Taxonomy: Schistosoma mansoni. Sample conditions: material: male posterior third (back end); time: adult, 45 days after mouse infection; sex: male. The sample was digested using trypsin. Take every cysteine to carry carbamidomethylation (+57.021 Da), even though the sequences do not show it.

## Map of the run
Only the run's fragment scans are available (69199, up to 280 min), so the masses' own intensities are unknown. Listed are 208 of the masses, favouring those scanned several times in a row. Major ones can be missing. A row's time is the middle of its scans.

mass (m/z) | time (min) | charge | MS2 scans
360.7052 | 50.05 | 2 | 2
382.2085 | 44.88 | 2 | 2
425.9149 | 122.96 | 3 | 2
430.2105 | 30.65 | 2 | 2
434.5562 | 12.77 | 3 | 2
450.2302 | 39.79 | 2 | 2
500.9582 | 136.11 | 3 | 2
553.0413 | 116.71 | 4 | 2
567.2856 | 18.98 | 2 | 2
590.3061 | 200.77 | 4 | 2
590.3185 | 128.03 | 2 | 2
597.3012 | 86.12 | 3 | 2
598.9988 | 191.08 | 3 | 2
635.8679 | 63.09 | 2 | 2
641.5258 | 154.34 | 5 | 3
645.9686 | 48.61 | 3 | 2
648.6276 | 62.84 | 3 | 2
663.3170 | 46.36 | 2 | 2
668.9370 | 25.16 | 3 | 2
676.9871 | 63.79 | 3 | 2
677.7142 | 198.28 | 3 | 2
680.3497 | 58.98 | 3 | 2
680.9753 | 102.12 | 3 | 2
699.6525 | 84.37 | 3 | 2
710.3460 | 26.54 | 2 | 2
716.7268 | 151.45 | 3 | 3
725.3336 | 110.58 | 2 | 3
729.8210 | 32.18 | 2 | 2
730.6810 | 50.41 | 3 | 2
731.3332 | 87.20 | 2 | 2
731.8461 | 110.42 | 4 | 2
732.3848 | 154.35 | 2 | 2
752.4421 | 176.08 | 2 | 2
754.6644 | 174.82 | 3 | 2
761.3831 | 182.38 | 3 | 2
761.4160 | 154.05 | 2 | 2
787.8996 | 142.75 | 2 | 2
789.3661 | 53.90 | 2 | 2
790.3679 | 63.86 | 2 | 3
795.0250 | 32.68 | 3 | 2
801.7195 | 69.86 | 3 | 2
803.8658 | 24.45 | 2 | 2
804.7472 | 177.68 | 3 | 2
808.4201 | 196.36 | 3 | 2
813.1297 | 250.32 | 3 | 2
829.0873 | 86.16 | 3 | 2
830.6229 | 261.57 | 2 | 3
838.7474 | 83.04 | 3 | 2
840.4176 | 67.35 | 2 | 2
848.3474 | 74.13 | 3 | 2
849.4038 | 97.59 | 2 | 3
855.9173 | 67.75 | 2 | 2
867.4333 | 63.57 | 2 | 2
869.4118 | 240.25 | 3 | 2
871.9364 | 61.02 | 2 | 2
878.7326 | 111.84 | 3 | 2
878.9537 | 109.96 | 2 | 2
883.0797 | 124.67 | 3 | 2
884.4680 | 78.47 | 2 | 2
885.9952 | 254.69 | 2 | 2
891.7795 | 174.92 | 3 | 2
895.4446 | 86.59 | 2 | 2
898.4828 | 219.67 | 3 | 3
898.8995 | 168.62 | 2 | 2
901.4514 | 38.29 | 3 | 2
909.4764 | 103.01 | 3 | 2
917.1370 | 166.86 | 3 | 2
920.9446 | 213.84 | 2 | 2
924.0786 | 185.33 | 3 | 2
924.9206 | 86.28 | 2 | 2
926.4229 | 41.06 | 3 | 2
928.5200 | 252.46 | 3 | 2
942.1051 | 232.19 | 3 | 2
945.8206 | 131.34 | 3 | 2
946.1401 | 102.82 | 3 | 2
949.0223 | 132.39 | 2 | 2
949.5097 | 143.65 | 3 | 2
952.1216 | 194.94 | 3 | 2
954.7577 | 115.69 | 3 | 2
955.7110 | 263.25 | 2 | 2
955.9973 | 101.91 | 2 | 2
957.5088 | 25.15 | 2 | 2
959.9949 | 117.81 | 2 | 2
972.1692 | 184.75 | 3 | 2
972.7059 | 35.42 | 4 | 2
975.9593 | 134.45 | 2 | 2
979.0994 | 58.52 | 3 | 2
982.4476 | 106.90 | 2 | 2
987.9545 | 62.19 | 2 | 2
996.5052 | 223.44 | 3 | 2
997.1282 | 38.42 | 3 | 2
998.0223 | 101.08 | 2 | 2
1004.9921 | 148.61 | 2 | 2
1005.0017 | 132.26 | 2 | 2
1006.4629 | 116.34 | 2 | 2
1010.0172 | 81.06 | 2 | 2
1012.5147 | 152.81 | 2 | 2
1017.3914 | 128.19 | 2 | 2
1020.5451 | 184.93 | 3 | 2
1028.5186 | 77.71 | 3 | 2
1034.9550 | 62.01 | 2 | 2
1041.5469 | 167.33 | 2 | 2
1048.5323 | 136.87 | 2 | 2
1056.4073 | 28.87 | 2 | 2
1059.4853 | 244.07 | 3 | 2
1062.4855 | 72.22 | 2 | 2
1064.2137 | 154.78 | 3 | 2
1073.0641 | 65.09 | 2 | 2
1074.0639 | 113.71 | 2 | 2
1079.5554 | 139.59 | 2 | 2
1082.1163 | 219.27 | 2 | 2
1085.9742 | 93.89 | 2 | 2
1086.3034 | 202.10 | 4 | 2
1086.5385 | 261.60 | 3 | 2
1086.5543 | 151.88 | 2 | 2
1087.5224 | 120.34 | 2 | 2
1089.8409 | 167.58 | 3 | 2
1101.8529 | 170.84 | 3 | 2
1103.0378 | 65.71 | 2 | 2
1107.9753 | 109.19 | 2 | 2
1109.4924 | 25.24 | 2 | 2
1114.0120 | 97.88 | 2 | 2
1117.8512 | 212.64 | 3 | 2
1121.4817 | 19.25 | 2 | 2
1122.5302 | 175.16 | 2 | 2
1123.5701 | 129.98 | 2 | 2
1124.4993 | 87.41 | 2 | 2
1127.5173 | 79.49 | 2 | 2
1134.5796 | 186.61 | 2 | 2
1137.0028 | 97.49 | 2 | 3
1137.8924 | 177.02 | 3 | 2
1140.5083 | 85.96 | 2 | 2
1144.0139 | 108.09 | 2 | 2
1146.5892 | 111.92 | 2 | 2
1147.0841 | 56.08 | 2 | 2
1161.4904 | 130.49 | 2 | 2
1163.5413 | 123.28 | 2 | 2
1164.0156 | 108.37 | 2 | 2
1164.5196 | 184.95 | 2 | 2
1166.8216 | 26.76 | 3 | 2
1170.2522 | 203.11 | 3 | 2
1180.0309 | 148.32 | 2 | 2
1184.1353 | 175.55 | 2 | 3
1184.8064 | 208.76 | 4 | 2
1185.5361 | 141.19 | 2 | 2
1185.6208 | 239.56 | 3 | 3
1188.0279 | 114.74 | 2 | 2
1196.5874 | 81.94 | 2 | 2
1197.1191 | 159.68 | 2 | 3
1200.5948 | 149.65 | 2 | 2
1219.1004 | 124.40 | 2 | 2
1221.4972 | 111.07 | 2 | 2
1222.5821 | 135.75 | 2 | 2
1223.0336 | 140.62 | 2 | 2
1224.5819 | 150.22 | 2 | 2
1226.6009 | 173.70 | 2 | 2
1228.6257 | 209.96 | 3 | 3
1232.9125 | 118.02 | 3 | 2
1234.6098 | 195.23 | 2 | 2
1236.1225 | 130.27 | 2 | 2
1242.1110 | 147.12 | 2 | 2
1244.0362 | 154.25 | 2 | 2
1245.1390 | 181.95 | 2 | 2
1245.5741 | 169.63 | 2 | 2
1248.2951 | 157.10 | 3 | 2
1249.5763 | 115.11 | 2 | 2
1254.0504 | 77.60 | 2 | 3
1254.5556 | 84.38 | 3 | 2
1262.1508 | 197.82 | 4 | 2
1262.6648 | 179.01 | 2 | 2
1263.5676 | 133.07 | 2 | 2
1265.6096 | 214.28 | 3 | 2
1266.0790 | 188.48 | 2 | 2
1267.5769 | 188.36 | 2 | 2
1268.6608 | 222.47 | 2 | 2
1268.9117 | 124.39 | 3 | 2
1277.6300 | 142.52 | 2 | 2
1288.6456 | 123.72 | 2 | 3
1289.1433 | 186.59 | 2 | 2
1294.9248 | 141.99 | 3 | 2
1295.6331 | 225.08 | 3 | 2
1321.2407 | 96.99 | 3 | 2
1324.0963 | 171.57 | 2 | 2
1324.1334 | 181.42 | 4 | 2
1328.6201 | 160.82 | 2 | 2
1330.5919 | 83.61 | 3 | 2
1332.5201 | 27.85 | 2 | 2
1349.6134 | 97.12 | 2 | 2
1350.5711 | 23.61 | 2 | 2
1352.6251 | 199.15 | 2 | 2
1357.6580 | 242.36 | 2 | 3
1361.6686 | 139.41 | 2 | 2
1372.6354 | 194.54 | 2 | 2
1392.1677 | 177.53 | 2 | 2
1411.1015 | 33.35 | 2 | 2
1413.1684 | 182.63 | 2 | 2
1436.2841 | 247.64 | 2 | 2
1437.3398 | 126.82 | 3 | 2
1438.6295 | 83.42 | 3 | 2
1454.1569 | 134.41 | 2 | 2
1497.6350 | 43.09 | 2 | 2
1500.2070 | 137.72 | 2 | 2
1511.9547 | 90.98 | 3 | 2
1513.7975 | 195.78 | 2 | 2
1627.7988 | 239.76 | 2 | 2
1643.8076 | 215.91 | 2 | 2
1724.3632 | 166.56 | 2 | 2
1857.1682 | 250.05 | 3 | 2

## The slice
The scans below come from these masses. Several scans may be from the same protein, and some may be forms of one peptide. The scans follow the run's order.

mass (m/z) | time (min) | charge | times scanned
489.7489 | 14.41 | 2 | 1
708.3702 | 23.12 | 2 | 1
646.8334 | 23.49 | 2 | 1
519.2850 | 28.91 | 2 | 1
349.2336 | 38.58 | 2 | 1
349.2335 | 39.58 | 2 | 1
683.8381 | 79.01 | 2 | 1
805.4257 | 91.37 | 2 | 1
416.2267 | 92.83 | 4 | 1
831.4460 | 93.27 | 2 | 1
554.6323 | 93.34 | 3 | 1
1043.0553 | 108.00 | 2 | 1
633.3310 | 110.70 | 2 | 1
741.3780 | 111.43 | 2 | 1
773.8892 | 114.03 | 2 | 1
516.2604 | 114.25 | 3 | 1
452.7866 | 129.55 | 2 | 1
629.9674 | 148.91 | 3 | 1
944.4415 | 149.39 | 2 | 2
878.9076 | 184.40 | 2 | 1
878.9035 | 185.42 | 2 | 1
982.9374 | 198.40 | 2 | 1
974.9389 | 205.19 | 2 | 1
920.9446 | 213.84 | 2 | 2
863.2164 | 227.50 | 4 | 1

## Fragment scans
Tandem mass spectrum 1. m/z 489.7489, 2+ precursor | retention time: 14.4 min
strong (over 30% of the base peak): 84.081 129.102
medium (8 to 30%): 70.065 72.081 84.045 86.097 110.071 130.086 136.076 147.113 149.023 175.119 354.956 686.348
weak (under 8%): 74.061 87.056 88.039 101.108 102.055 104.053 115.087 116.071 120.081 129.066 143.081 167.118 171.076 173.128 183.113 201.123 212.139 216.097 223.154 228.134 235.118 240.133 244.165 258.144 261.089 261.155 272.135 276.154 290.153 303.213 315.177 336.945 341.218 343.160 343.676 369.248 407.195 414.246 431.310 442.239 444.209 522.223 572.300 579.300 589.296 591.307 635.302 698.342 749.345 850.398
Fragment matches: 147.113 (y1) | 276.154 (y2) | 407.195 (y3) | 522.223 (y4) | 635.302 (y5) | 749.345 (y6) | 850.398 (y7) | 572.300 (b5) | 129.102 (y1-H2O) | 130.086 (y1-NH3) | 258.144 (y2-H2O) | 212.139 (b2-H2O) | 101.108 (a1) | 74.061 (immonium T) | 84.045 (immonium E-H2O) | 84.081 (immonium K-NH3) | 86.097 (immonium L/I) | 87.056 (immonium N) | 88.039 (immonium D) | 102.055 (immonium E) | 104.053 (immonium M)
Likeliest peptide: KTNIDMEK
Estimated probability: 99%
Not ruled out: -
From: Putative tegumental protein; Tegumental antigen (A0A3Q0KHY3)

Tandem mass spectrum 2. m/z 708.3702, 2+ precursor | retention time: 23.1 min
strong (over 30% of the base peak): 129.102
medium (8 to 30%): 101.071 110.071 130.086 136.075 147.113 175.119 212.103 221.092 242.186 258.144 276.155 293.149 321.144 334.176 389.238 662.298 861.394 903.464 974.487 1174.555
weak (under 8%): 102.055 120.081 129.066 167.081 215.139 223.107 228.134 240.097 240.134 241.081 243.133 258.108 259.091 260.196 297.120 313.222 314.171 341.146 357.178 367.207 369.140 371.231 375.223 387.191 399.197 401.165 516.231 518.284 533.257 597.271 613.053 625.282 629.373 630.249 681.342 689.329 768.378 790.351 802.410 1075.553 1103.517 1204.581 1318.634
Fragment matches: 147.113 (y1) | 276.155 (y2) | 533.257 (y4) | 662.298 (y5) | 790.351 (y6) | 861.394 (y7) | 974.487 (y8) | 1103.517 (y9) | 1174.555 (y10) | 242.186 (b2) | 313.222 (b3) | 129.102 (y1-H2O) | 130.086 (y1-NH3) | 258.144 (y2-H2O) | 387.191 (y3-H2O) | 516.231 (y4-NH3) | 314.171 (internal AEI) | 101.071 (immonium Q) | 102.055 (immonium E)
Likeliest peptide: LKAEIAQEQEEK
Estimated probability: 99%
Not ruled out: -
From: Ubx6(Yeast)-related (G4VBJ2)

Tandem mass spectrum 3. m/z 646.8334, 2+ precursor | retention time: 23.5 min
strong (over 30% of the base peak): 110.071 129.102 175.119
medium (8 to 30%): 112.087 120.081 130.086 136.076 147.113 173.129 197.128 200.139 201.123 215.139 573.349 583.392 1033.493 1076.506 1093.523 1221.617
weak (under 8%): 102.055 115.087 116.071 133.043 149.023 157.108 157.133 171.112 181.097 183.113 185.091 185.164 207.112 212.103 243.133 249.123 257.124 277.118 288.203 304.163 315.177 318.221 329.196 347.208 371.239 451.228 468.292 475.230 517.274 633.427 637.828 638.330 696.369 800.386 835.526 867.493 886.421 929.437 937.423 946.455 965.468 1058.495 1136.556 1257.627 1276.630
Fragment matches: 175.119 (y1) | 573.349 (y4) | 946.455 (y7) | 1093.523 (y8) | 1221.617 (y9) | 200.139 (b2) | 347.208 (b3) | 157.108 (y1-H2O) | 800.386 (y6-NH3) | 929.437 (y7-NH3) | 1076.506 (y8-NH3) | 183.113 (b2-NH3) | 329.196 (b3-H2O) | 637.828 (precursor-H2O^2) | 102.055 (immonium E) | 112.087 (immonium R-NH3) | 120.081 (immonium F)
Likeliest peptide: AKFEEDEIRR
Estimated probability: 99%
Not ruled out: -
From: Ubx6(Yeast)-related (G4VBJ2)

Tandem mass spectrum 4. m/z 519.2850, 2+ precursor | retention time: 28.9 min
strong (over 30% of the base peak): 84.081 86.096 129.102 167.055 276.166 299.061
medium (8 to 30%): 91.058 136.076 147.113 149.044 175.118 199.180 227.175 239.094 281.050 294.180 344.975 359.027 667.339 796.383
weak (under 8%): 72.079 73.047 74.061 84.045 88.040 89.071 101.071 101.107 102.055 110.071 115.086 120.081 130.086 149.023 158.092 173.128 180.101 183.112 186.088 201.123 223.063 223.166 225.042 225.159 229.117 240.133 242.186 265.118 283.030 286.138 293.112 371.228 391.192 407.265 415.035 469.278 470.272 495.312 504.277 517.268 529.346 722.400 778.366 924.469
Fragment matches: 175.118 (y1) | 276.166 (y2) | 391.192 (y3) | 504.277 (y4) | 667.339 (y5) | 796.383 (y6) | 924.469 (y7) | 242.186 (b2) | 371.228 (b3) | 158.092 (y1-NH3) | 778.366 (y6-H2O) | 225.159 (b2-NH3) | 517.268 (b4-NH3) | 74.061 (immonium T) | 84.045 (immonium E-H2O) | 84.081 (immonium K-NH3) | 86.096 (immonium L/I) | 88.040 (immonium D) | 101.107 (immonium K) | 102.055 (immonium E) | 136.076 (immonium Y)
Likeliest peptide: LKEYLDTR
Estimated probability: 99%
Not ruled out: -
From: Putative tegumental protein; Tegumental antigen (A0A3Q0KHY3)

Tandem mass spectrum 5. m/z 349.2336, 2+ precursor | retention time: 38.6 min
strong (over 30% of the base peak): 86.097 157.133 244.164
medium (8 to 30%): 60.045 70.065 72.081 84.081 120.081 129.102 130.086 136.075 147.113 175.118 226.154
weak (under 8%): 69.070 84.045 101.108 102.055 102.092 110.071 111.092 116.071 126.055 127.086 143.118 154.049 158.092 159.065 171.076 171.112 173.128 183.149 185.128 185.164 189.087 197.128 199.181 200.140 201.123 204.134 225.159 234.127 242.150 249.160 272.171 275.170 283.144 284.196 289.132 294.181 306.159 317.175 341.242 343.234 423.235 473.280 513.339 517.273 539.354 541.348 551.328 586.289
Fragment matches: 147.113 (y1) | 244.164 (y2) | 343.234 (y3) | 513.339 (y5) | 185.128 (b2) | 242.150 (b3) | 129.102 (y1-H2O) | 130.086 (y1-NH3) | 226.154 (y2-H2O) | 157.133 (a2) | 143.118 (internal LG-CO) | 171.112 (internal LG) | 197.128 (internal VP) | 284.196 (internal LGL) | 70.065 (immonium P) | 72.081 (immonium V) | 84.081 (immonium K-NH3) | 86.097 (immonium L/I) | 101.108 (immonium K)
Likeliest peptide: ALGLVPK
Estimated probability: 95%
Not ruled out: -
From: Putative tegumental protein; Tegumental antigen (A0A3Q0KHY3)

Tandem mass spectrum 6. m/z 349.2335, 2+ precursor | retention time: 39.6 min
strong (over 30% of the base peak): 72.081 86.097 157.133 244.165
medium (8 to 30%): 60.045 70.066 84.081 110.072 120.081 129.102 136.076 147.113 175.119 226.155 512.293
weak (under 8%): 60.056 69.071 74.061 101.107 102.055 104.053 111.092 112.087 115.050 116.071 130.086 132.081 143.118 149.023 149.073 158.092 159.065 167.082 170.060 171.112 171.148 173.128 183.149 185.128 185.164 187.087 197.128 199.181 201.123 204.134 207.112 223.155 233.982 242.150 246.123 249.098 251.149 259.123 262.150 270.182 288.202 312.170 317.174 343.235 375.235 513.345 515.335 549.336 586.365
Same precursor as scan 5. Shared peaks include that scan's b2, b3, y1, y2 and y3.
Fragment matches: 147.113 (y1) | 244.165 (y2) | 343.235 (y3) | 185.128 (b2) | 242.150 (b3) | 129.102 (y1-H2O) | 130.086 (y1-NH3) | 226.155 (y2-H2O) | 157.133 (a2) | 143.118 (internal LG-CO) | 171.112 (internal LG) | 197.128 (internal VP) | 270.182 (internal GLV) | 70.066 (immonium P) | 72.081 (immonium V) | 84.081 (immonium K-NH3) | 86.097 (immonium L/I) | 101.107 (immonium K)
Likeliest peptide: ALGLVPK
Estimated probability: 90%
Not ruled out: -
From: Putative tegumental protein; Tegumental antigen (A0A3Q0KHY3)

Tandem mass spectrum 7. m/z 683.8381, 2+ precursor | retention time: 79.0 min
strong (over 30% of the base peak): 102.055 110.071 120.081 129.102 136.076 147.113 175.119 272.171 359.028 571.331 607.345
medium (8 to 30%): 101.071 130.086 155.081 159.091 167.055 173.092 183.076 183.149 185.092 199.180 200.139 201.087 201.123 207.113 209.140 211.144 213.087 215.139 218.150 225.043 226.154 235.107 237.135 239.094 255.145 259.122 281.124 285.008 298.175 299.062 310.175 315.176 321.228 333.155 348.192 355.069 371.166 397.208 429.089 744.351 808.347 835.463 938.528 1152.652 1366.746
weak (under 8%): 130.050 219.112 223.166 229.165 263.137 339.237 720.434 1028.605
Fragment matches: 147.113 (y1) | 310.175 (y2) | 397.208 (y3) | 607.345 (y5) | 720.434 (y6) | 835.463 (y7) | 201.087 (b2) | 129.102 (y1-H2O) | 130.086 (y1-NH3) | 183.076 (b2-H2O) | 102.055 (a1) | 173.092 (a2) | 298.175 (internal PLS) | 136.076 (immonium Y)
Likeliest peptide: EAETTDLPLSYK
Estimated probability: 99%
Not ruled out: -
From: Ubx6(Yeast)-related (G4VBJ2)

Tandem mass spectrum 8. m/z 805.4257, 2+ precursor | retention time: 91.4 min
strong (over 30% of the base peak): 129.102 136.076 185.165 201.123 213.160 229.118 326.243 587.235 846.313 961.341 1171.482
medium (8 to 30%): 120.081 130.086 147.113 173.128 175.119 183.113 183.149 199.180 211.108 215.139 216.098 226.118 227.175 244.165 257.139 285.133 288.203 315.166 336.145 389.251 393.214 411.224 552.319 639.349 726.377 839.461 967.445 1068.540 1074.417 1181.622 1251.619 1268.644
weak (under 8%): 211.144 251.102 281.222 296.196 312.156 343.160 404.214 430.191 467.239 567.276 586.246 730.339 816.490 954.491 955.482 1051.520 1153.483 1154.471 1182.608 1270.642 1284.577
Fragment matches: 147.113 (y1) | 389.251 (y3) | 552.319 (y4) | 639.349 (y5) | 726.377 (y6) | 839.461 (y7) | 954.491 (y8) | 1068.540 (y9) | 1181.622 (y10) | 1268.644 (y11) | 229.118 (b2) | 129.102 (y1-H2O) | 130.086 (y1-NH3) | 1051.520 (y9-NH3) | 1251.619 (y11-NH3) | 211.108 (b2-H2O) | 411.224 (b4-H2O) | 201.123 (a2) | 315.166 (internal SLN) | 343.160 (internal LND) | 430.191 (internal SLND) | 136.076 (immonium Y)
Likeliest peptide: EVISLNDLSSYNKK
Estimated probability: 99%
Not ruled out: -
From: Putative tegumental protein; Tegumental antigen (A0A3Q0KHY3)
Probable co-eluting peptide: VILIPIDGSDHCDR (2+), giving 175.119 (y1) | 213.160 (b2) | 326.243 (b3) | 587.235 (y4) | 846.313 (y7) | 961.341 (y8) | 1171.482 (y10)

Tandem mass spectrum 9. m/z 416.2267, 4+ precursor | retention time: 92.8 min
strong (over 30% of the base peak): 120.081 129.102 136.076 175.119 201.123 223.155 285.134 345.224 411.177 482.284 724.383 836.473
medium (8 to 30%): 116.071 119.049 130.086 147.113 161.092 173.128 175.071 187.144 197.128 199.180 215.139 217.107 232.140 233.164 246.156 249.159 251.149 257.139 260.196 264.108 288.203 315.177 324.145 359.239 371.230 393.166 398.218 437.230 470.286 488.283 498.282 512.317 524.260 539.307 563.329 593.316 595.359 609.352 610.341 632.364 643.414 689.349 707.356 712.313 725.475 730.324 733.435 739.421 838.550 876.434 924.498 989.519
Fragment matches: 175.119 (y1) | 232.140 (y2) | 345.224 (y3) | 482.284 (y4) | 610.341 (y5) | 724.383 (y6) | 924.498 (y8) | 411.177 (b3) | 524.260 (b4) | 593.316 (y5-NH3) | 707.356 (y6-NH3) | 393.166 (b3-H2O) | 437.230 (internal WHI)
Likeliest peptide: SWHIITSINQHLGR
Estimated probability: 99%
Not ruled out: -
From: Putative tegumental protein; Tegumental antigen (A0A3Q0KHY3)

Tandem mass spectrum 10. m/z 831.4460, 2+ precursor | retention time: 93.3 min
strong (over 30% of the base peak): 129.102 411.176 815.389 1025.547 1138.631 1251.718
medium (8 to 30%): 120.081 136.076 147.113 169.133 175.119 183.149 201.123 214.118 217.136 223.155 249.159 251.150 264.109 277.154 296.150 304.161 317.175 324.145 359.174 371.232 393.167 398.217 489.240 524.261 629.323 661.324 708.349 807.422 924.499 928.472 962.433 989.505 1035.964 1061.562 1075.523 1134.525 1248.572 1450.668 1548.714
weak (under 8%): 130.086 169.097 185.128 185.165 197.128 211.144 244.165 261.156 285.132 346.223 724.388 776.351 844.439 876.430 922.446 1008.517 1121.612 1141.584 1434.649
The same neutral mass as scan 9, in a different charge state and at about the same time. Shared peaks include that scan's b3, b4, y1, y6 and y8.
Fragment matches: 175.119 (y1) | 724.388 (y6) | 924.499 (y8) | 1025.547 (y9) | 1138.631 (y10) | 1251.718 (y11) | 411.176 (b3) | 524.261 (b4) | 1008.517 (y9-NH3) | 1121.612 (y10-NH3) | 393.167 (b3-H2O)
Likeliest peptide: SWHIITSINQHLGR
Estimated probability: 90%
Not ruled out: -
From: Putative tegumental protein; Tegumental antigen (A0A3Q0KHY3)

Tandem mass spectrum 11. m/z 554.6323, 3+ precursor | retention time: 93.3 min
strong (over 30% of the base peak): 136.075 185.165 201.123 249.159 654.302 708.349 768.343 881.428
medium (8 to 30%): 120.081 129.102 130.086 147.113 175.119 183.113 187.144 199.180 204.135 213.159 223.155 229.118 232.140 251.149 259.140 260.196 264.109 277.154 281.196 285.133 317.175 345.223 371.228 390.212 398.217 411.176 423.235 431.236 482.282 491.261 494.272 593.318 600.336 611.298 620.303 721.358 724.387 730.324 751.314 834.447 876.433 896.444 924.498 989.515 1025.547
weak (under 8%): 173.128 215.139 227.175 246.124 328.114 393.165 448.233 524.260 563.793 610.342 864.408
Same neutral mass as scan 10, at another charge and at about the same time. Recurring here: scan 10's b3, b4, y1, y6, y8 and y9.
Fragment matches: 175.119 (y1) | 232.140 (y2) | 345.223 (y3) | 482.282 (y4) | 610.342 (y5) | 724.387 (y6) | 924.498 (y8) | 1025.547 (y9) | 411.176 (b3) | 524.260 (b4) | 593.318 (y5-NH3) | 393.165 (b3-H2O) | 246.124 (a2)
Likeliest peptide: SWHIITSINQHLGR
Estimated probability: 99%
Not ruled out: -
From: Putative tegumental protein; Tegumental antigen (A0A3Q0KHY3)

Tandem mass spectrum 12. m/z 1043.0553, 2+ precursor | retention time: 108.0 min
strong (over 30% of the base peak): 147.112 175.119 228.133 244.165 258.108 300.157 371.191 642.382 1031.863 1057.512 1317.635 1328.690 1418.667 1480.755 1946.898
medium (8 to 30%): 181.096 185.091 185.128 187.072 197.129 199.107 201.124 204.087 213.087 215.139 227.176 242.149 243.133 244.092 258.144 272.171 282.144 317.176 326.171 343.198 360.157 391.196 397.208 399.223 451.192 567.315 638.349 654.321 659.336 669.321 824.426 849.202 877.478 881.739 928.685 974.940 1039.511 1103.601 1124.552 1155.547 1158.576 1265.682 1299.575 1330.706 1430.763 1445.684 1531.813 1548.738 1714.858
Fragment matches: 147.112 (y1) | 244.165 (y2) | 642.382 (y6) | 1328.690 (y13) | 258.108 (b3) | 371.191 (b4) | 638.349 (b7-H2O) | 1124.552 (b12-H2O) | 343.198 (a4) | 282.144 (internal GEL-H2O) | 300.157 (internal GEL) | 399.223 (internal TSLP)
Likeliest peptide: AGELLATTPSNSTSLPTTVPK
Estimated probability: 90%
Not ruled out: -
From: Ubx6(Yeast)-related (G4VBJ2)

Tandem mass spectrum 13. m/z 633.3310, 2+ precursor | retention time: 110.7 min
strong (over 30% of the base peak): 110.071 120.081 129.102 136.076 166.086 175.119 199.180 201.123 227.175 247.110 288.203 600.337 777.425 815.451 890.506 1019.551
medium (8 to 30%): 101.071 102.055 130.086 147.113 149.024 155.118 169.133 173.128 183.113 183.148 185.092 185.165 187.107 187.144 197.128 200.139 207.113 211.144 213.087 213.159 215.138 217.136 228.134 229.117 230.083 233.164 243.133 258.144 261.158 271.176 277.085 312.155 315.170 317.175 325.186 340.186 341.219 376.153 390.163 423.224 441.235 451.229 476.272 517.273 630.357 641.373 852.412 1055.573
Fragment matches: 175.119 (y1) | 288.203 (y2) | 517.273 (y4) | 630.357 (y5) | 777.425 (y6) | 890.506 (y7) | 1019.551 (y8) | 247.110 (b2) | 376.153 (b3) | 271.176 (y2-NH3) | 183.113 (b2-CH4SO) | 312.155 (b3-CH4SO) | 102.055 (immonium E) | 120.081 (immonium F)
Likeliest peptide: VM[+15.9949]ELFINDLR
Estimated probability: 99%
Not ruled out: -
From: Putative tegumental protein; Tegumental antigen (A0A3Q0KHY3)

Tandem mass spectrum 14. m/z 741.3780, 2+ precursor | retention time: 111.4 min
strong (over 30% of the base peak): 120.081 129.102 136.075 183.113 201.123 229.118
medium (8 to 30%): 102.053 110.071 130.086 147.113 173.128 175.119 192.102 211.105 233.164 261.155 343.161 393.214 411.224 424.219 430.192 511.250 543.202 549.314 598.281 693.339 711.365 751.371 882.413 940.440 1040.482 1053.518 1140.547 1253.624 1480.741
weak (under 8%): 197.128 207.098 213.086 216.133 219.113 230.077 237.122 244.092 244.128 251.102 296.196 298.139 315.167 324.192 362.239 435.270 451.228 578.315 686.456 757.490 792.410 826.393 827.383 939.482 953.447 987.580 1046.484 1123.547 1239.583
Against scan 8, the neutral mass is about 128.10 Da lighter. Shared peaks include that scan's b2 and y1. Moved by the same mass: scan 8's y3 to 261.155 (y2 here), y4 to 424.219 (y3 here), y5 to 511.250 (y4 here), y6 to 598.281 (y5 here), y7 to 711.365 (y6 here).
Fragment matches: 147.113 (y1) | 261.155 (y2) | 424.219 (y3) | 511.250 (y4) | 598.281 (y5) | 711.365 (y6) | 826.393 (y7) | 940.440 (y8) | 1053.518 (y9) | 1140.547 (y10) | 1253.624 (y11) | 229.118 (b2) | 129.102 (y1-H2O) | 130.086 (y1-NH3) | 244.128 (y2-NH3) | 211.105 (b2-H2O) | 324.192 (b3-H2O) | 411.224 (b4-H2O) | 201.123 (a2) | 230.077 (internal ND) | 251.102 (internal SY) | 315.167 (internal SLN) | 343.161 (internal LND) | 430.192 (internal SLND) | 136.075 (immonium Y)
Likeliest peptide: EVISLNDLSSYNK
Estimated probability: 99%
Not ruled out: -
From: Putative tegumental protein; Tegumental antigen (A0A3Q0KHY3)
Probable co-eluting peptide: YKPDTNDYSVSAMSDFVQR (3+), giving 175.119 (y1) | 549.314 (y4) | 751.371 (y6) | 882.413 (y7) | 953.447 (y8) | 1040.482 (y9)

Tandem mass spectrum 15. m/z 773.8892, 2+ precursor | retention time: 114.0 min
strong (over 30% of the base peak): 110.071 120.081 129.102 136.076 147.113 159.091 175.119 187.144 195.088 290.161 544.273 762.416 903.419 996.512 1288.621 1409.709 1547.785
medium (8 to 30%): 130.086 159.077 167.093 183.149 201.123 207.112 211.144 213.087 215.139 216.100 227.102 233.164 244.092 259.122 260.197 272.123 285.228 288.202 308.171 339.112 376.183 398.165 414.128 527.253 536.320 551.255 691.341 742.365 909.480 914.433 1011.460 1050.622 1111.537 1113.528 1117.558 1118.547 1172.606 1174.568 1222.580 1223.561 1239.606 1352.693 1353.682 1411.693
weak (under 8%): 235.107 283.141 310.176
Fragment matches: 175.119 (y1) | 288.202 (y2) | 536.320 (y4) | 762.416 (y6) | 909.480 (y7) | 996.512 (y8) | 1111.537 (y9) | 1239.606 (y10) | 1352.693 (y11) | 1409.709 (y12) | 195.088 (b2) | 308.171 (b3) | 551.255 (b5) | 1011.460 (b9) | 1222.580 (y10-NH3) | 290.161 (b3-H2O) | 167.093 (a2) | 207.112 (internal SF-CO) | 216.100 (internal QD-CO) | 227.102 (internal PE) | 235.107 (internal SF) | 244.092 (internal QD) | 110.071 (immonium H) | 120.081 (immonium F)
Likeliest peptide: HGLQDSFPETFLR
Estimated probability: 99%
Not ruled out: -
From: Putative tegumental protein; Tegumental antigen (A0A3Q0KHY3)

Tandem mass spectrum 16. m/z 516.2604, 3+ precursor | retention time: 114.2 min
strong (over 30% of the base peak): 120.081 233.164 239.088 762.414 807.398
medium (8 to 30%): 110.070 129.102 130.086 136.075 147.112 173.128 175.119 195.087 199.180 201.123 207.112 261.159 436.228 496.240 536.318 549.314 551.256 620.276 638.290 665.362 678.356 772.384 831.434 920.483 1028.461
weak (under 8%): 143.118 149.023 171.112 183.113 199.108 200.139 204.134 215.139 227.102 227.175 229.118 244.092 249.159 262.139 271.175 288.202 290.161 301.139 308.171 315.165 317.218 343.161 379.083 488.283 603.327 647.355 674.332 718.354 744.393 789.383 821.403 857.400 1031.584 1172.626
The same neutral mass as scan 15, in a different charge state and at about the same time. The peaks in common include scan 15's b2, b3, b5, y1, y2, y4 and y6.
Fragment matches: 175.119 (y1) | 288.202 (y2) | 536.318 (y4) | 665.362 (y5) | 762.414 (y6) | 195.087 (b2) | 308.171 (b3) | 436.228 (b4) | 551.256 (b5) | 638.290 (b6) | 271.175 (y2-NH3) | 647.355 (y5-H2O) | 290.161 (b3-H2O) | 620.276 (b6-H2O) | 143.118 (internal GL-CO) | 171.112 (internal GL) | 199.108 (internal PE-CO) | 227.102 (internal PE) | 233.164 (internal FL-CO) | 244.092 (internal QD) | 261.159 (internal FL) | 110.070 (immonium H) | 120.081 (immonium F)
Likeliest peptide: HGLQDSFPETFLR
Estimated probability: 99%
Not ruled out: -
From: Putative tegumental protein; Tegumental antigen (A0A3Q0KHY3)

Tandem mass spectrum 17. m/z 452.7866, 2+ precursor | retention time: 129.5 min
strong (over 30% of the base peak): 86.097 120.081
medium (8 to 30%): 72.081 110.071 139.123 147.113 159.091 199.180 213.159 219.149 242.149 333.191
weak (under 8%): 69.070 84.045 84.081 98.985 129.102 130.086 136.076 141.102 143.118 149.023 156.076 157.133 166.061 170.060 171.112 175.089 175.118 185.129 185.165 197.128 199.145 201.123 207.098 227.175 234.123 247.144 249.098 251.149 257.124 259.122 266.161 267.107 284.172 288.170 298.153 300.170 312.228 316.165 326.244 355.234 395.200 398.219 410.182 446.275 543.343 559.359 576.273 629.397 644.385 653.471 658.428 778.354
Fragment matches: 147.113 (y1) | 333.191 (y2) | 446.275 (y3) | 559.359 (y4) | 658.428 (y5) | 247.144 (b2) | 129.102 (y1-H2O) | 130.086 (y1-NH3) | 316.165 (y2-NH3) | 219.149 (a2) | 185.165 (internal VL-CO) | 199.145 (internal VV) | 199.180 (internal LI-CO) | 213.159 (internal VL) | 227.175 (internal LI) | 300.170 (internal IW) | 312.228 (internal VVL) | 326.244 (internal VLI) | 72.081 (immonium V) | 84.081 (immonium K-NH3) | 86.097 (immonium L/I) | 120.081 (immonium F) | 159.091 (immonium W)
Likeliest peptide: FVVLIWK
Estimated probability: 99%
Not ruled out: -
From: Putative tegumental protein; Tegumental antigen (A0A3Q0KHY3)

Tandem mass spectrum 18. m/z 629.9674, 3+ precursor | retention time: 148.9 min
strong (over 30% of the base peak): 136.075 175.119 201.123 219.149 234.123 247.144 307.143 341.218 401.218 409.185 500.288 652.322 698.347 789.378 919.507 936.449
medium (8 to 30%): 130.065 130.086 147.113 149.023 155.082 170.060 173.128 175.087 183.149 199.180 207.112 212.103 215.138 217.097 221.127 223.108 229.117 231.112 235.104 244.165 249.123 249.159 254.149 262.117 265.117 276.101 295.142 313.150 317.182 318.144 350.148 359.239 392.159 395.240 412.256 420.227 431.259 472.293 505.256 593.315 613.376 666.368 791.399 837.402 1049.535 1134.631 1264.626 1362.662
Fragment matches: 175.119 (y1) | 505.256 (y4) | 652.322 (y5) | 789.378 (y6) | 936.449 (y7) | 1049.535 (y8) | 1264.626 (y10) | 235.104 (b2) | 217.097 (b2-H2O) | 207.112 (a2) | 295.142 (internal PNT-H2O) | 313.150 (internal PNT) | 136.075 (immonium Y)
Likeliest peptide: FSYEPNTLFHFCLGR
Estimated probability: 99%
Not ruled out: -
From: Putative tegumental protein; Tegumental antigen (A0A3Q0KHY3)
Probable co-eluting peptide: NFFVFTSKPGVFVICK (3+), giving 147.113 (y1) | 262.117 (b2) | 307.143 (y2) | 409.185 (b3) | 420.227 (y3) | 666.368 (y5) | 919.507 (y8) | 1134.631 (y10)

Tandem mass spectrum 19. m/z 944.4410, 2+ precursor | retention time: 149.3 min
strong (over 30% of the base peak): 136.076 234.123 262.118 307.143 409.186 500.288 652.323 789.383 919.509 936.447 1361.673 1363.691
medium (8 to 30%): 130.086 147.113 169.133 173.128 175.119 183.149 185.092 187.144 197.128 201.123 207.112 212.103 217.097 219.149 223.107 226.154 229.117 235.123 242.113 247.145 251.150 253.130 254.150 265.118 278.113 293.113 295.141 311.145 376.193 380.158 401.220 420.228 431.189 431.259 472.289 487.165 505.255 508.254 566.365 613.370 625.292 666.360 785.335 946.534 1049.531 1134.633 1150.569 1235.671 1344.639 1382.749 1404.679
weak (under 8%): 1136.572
Same neutral mass as scan 18, at another charge and at about the same time. Recurring here: that scan's y1, y4, y5, y6, y7 and y8.
Fragment matches: 175.119 (y1) | 505.255 (y4) | 652.323 (y5) | 789.383 (y6) | 936.447 (y7) | 1049.531 (y8) | 1150.569 (y9) | 1361.673 (y11) | 1344.639 (y11-NH3) | 217.097 (b2-H2O) | 380.158 (b3-H2O) | 207.112 (a2) | 136.076 (immonium Y)
Likeliest peptide: FSYEPNTLFHFCLGR
Estimated probability: 99%
Not ruled out: -
From: Putative tegumental protein; Tegumental antigen (A0A3Q0KHY3)

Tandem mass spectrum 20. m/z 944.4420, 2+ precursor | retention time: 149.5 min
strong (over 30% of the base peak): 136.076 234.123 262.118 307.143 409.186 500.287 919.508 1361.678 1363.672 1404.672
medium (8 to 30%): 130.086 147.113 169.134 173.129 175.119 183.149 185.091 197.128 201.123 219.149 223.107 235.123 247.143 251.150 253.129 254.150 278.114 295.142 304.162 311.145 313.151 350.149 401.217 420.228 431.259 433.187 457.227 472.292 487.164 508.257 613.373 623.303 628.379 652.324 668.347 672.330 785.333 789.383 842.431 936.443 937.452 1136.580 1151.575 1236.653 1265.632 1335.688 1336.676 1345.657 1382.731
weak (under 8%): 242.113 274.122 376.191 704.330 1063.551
Same precursor as scan 19 and at about the same time. Shared peaks include scan 19's y1, y5, y6, y7 and y11.
Fragment matches: 175.119 (y1) | 652.324 (y5) | 789.383 (y6) | 936.443 (y7) | 1361.678 (y11) | 136.076 (immonium Y)
Likeliest peptide: FSYEPNTLFHFCLGR
Estimated probability: 90%
Not ruled out: -
From: Putative tegumental protein; Tegumental antigen (A0A3Q0KHY3)

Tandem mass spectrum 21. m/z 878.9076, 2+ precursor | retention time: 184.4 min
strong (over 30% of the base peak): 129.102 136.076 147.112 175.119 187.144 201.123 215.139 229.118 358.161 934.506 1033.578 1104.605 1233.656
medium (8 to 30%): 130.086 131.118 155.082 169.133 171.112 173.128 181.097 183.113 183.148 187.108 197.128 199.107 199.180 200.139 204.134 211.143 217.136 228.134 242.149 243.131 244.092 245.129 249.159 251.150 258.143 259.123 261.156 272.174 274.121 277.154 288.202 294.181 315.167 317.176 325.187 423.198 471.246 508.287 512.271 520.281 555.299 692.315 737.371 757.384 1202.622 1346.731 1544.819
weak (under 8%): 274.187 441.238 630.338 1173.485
Fragment matches: 147.112 (y1) | 520.281 (y4) | 1173.485 (y9) | 229.118 (b2) | 358.161 (b3) | 471.246 (b4) | 129.102 (y1-H2O) | 130.086 (y1-NH3) | 201.123 (a2) | 136.076 (immonium Y)
Likeliest peptide: DLEIIYDDMELEMK
Estimated probability: 90%
Not ruled out: -
From: Putative tegumental protein; Tegumental antigen (A0A3Q0KHY3)

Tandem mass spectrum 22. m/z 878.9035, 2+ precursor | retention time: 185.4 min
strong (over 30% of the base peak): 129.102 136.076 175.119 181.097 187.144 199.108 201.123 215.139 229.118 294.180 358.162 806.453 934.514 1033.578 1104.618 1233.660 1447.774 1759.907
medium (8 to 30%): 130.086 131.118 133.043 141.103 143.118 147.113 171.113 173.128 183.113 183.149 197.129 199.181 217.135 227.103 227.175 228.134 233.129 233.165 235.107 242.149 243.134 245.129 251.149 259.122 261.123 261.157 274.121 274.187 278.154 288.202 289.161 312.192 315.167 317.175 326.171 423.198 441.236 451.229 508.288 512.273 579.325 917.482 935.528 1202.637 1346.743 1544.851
Same precursor as scan 21. Recurring here: scan 21's b2, b3 and y1.
Fragment matches: 147.113 (y1) | 278.154 (y2) | 229.118 (b2) | 358.162 (b3) | 129.102 (y1-H2O) | 130.086 (y1-NH3) | 261.123 (y2-NH3) | 201.123 (a2) | 136.076 (immonium Y)
Likeliest peptide: DLEIIYDDMELEMK
Estimated probability: 90%
Not ruled out: -
From: Putative tegumental protein; Tegumental antigen (A0A3Q0KHY3)

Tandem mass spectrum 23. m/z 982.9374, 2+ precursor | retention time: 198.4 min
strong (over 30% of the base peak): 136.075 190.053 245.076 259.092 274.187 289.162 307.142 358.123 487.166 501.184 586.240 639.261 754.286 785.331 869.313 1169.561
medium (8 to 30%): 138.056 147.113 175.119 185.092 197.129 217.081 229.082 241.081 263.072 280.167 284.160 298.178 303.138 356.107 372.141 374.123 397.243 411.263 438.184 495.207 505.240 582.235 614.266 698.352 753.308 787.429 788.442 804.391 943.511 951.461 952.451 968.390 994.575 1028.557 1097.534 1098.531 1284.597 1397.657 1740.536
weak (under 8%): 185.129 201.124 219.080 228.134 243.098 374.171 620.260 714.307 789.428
Fragment matches: 175.119 (y1) | 289.162 (y2) | 505.240 (y4) | 620.260 (y5) | 804.391 (y7) | 951.461 (y8) | 1098.531 (y9) | 1169.561 (y10) | 1284.597 (y11) | 1397.657 (y12) | 219.080 (b2)
Likeliest peptide: AM[+15.9949]DSFLDAFFALDTDNR
Estimated probability: 90%
Not ruled out: -
From: Putative tegumental protein; Tegumental antigen (A0A3Q0KHY3)

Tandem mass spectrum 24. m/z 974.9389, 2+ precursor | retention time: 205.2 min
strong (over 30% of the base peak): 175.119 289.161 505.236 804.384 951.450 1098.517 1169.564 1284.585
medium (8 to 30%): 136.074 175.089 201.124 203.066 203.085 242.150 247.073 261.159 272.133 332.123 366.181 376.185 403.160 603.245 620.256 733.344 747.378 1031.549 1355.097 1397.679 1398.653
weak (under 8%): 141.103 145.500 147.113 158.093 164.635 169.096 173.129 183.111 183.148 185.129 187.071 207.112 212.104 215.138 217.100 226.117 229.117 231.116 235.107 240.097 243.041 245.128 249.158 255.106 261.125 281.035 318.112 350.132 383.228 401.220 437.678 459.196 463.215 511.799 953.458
Compared with scan 23, this peptide measures about 16.00 Da lighter. Shared peaks include scan 23's y4, y5, y7, y8, y9, y10, y11 and y12. Moved by the same mass: scan 23's b2 to 203.085.
Fragment matches: 175.119 (y1) | 289.161 (y2) | 505.236 (y4) | 620.256 (y5) | 733.344 (y6) | 804.384 (y7) | 951.450 (y8) | 1098.517 (y9) | 1169.564 (y10) | 1284.585 (y11) | 1397.679 (y12) | 203.085 (b2) | 318.112 (b3) | 158.093 (y1-NH3) | 272.133 (y2-NH3) | 175.089 (a2) | 185.129 (internal AL) | 187.071 (internal DA) | 201.124 (internal LD-CO) | 203.066 (internal DS) | 207.112 (internal SF-CO) | 229.117 (internal LD) | 235.107 (internal SF) | 247.073 (internal MD) | 261.159 (internal FL) | 332.123 (internal DSF-H2O) | 350.132 (internal DSF) | 366.181 (internal AFF) | 376.185 (internal FLD) | 463.215 (internal DSFL)
Likeliest peptide: AMDSFLDAFFALDTDNR
Estimated probability: 99%
Not ruled out: -
From: Putative tegumental protein; Tegumental antigen (A0A3Q0KHY3)

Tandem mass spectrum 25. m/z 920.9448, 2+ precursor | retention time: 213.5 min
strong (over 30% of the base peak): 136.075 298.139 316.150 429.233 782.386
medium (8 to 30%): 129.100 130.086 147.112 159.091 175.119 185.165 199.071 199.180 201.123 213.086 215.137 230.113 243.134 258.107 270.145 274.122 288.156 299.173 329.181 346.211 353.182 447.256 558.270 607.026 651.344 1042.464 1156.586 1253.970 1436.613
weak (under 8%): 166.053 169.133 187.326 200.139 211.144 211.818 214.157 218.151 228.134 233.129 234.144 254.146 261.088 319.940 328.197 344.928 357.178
Fragment matches: 147.112 (y1) | 218.151 (y2) | 346.211 (y3) | 447.256 (y4) | 651.344 (y6) | 782.386 (y7) | 1042.464 (y9) | 316.150 (b3) | 429.233 (b4) | 558.270 (b5) | 130.086 (y1-NH3) | 200.139 (y2-H2O) | 201.123 (y2-NH3) | 328.197 (y3-H2O) | 329.181 (y3-NH3) | 199.071 (b2-H2O) | 298.139 (b3-H2O) | 288.156 (a3) | 215.137 (internal LE-CO) | 230.113 (internal TQ) | 243.134 (internal LE) | 258.107 (internal EQ) | 261.088 (internal ME)
Likeliest peptide: [+42.0106]-SSVLEQLMEMGFTQAK
Estimated probability: 99%
Not ruled out: -
From: Ubx6(Yeast)-related (G4VBJ2)

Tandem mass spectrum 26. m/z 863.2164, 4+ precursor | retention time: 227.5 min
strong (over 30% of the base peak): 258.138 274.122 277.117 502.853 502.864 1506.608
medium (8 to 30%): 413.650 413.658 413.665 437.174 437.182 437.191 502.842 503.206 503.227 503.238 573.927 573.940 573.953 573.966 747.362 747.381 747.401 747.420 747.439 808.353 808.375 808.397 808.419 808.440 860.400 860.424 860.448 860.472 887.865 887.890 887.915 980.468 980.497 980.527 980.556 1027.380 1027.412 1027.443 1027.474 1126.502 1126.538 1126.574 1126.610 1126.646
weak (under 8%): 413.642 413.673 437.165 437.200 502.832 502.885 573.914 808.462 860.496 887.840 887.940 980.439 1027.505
Fragment matches: none
Likeliest peptide: no peptide assigned

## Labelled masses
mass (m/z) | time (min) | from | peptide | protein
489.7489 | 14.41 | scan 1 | KTNIDMEK | Putative tegumental protein; Tegumental antigen (A0A3Q0KHY3)
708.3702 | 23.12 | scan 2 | LKAEIAQEQEEK | Ubx6(Yeast)-related (G4VBJ2)
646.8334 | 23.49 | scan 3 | AKFEEDEIRR | Ubx6(Yeast)-related (G4VBJ2)
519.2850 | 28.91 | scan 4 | LKEYLDTR | Putative tegumental protein; Tegumental antigen (A0A3Q0KHY3)
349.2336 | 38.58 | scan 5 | ALGLVPK | Putative tegumental protein; Tegumental antigen (A0A3Q0KHY3)
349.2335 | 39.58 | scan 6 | ALGLVPK | Putative tegumental protein; Tegumental antigen (A0A3Q0KHY3)
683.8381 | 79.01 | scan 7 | EAETTDLPLSYK | Ubx6(Yeast)-related (G4VBJ2)
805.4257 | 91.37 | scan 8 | EVISLNDLSSYNKK | Putative tegumental protein; Tegumental antigen (A0A3Q0KHY3)
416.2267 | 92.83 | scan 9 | SWHIITSINQHLGR | Putative tegumental protein; Tegumental antigen (A0A3Q0KHY3)
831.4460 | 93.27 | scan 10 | SWHIITSINQHLGR | Putative tegumental protein; Tegumental antigen (A0A3Q0KHY3)
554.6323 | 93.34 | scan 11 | SWHIITSINQHLGR | Putative tegumental protein; Tegumental antigen (A0A3Q0KHY3)
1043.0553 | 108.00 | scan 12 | AGELLATTPSNSTSLPTTVPK | Ubx6(Yeast)-related (G4VBJ2)
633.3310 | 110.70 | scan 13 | VM[+15.9949]ELFINDLR | Putative tegumental protein; Tegumental antigen (A0A3Q0KHY3)
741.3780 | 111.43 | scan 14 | EVISLNDLSSYNK | Putative tegumental protein; Tegumental antigen (A0A3Q0KHY3)
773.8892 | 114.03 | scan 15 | HGLQDSFPETFLR | Putative tegumental protein; Tegumental antigen (A0A3Q0KHY3)
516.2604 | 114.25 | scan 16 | HGLQDSFPETFLR | Putative tegumental protein; Tegumental antigen (A0A3Q0KHY3)
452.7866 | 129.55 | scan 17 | FVVLIWK | Putative tegumental protein; Tegumental antigen (A0A3Q0KHY3)
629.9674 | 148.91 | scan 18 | FSYEPNTLFHFCLGR | Putative tegumental protein; Tegumental antigen (A0A3Q0KHY3)
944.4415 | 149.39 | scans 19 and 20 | FSYEPNTLFHFCLGR | Putative tegumental protein; Tegumental antigen (A0A3Q0KHY3)
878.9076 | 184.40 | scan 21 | DLEIIYDDMELEMK | Putative tegumental protein; Tegumental antigen (A0A3Q0KHY3)
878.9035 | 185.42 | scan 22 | DLEIIYDDMELEMK | Putative tegumental protein; Tegumental antigen (A0A3Q0KHY3)
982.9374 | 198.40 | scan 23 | AM[+15.9949]DSFLDAFFALDTDNR | Putative tegumental protein; Tegumental antigen (A0A3Q0KHY3)
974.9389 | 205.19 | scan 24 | AMDSFLDAFFALDTDNR | Putative tegumental protein; Tegumental antigen (A0A3Q0KHY3)
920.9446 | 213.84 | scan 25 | [+42.0106]-SSVLEQLMEMGFTQAK | Ubx6(Yeast)-related (G4VBJ2)
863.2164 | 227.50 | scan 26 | unknown | -

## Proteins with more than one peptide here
- Scans 1, 4, 5, 6, 8, 9, 10, 11, 13, 14, 15, 16, 17, 18, 19, 20, 21, 22, 23 and 24: 12 peptides of Putative tegumental protein; Tegumental antigen (A0A3Q0KHY3). These scans cover residues 22-65, 83-89, 110-123, 126-135, 140-147, 155-162 and 166-201 of its 206 residues.
- Scans 2, 3, 7, 12 and 25: 5 peptides of Ubx6(Yeast)-related (G4VBJ2). These scans cover residues 2-17, 55-66, 152-161, 180-191 and 196-216 of its 305 residues.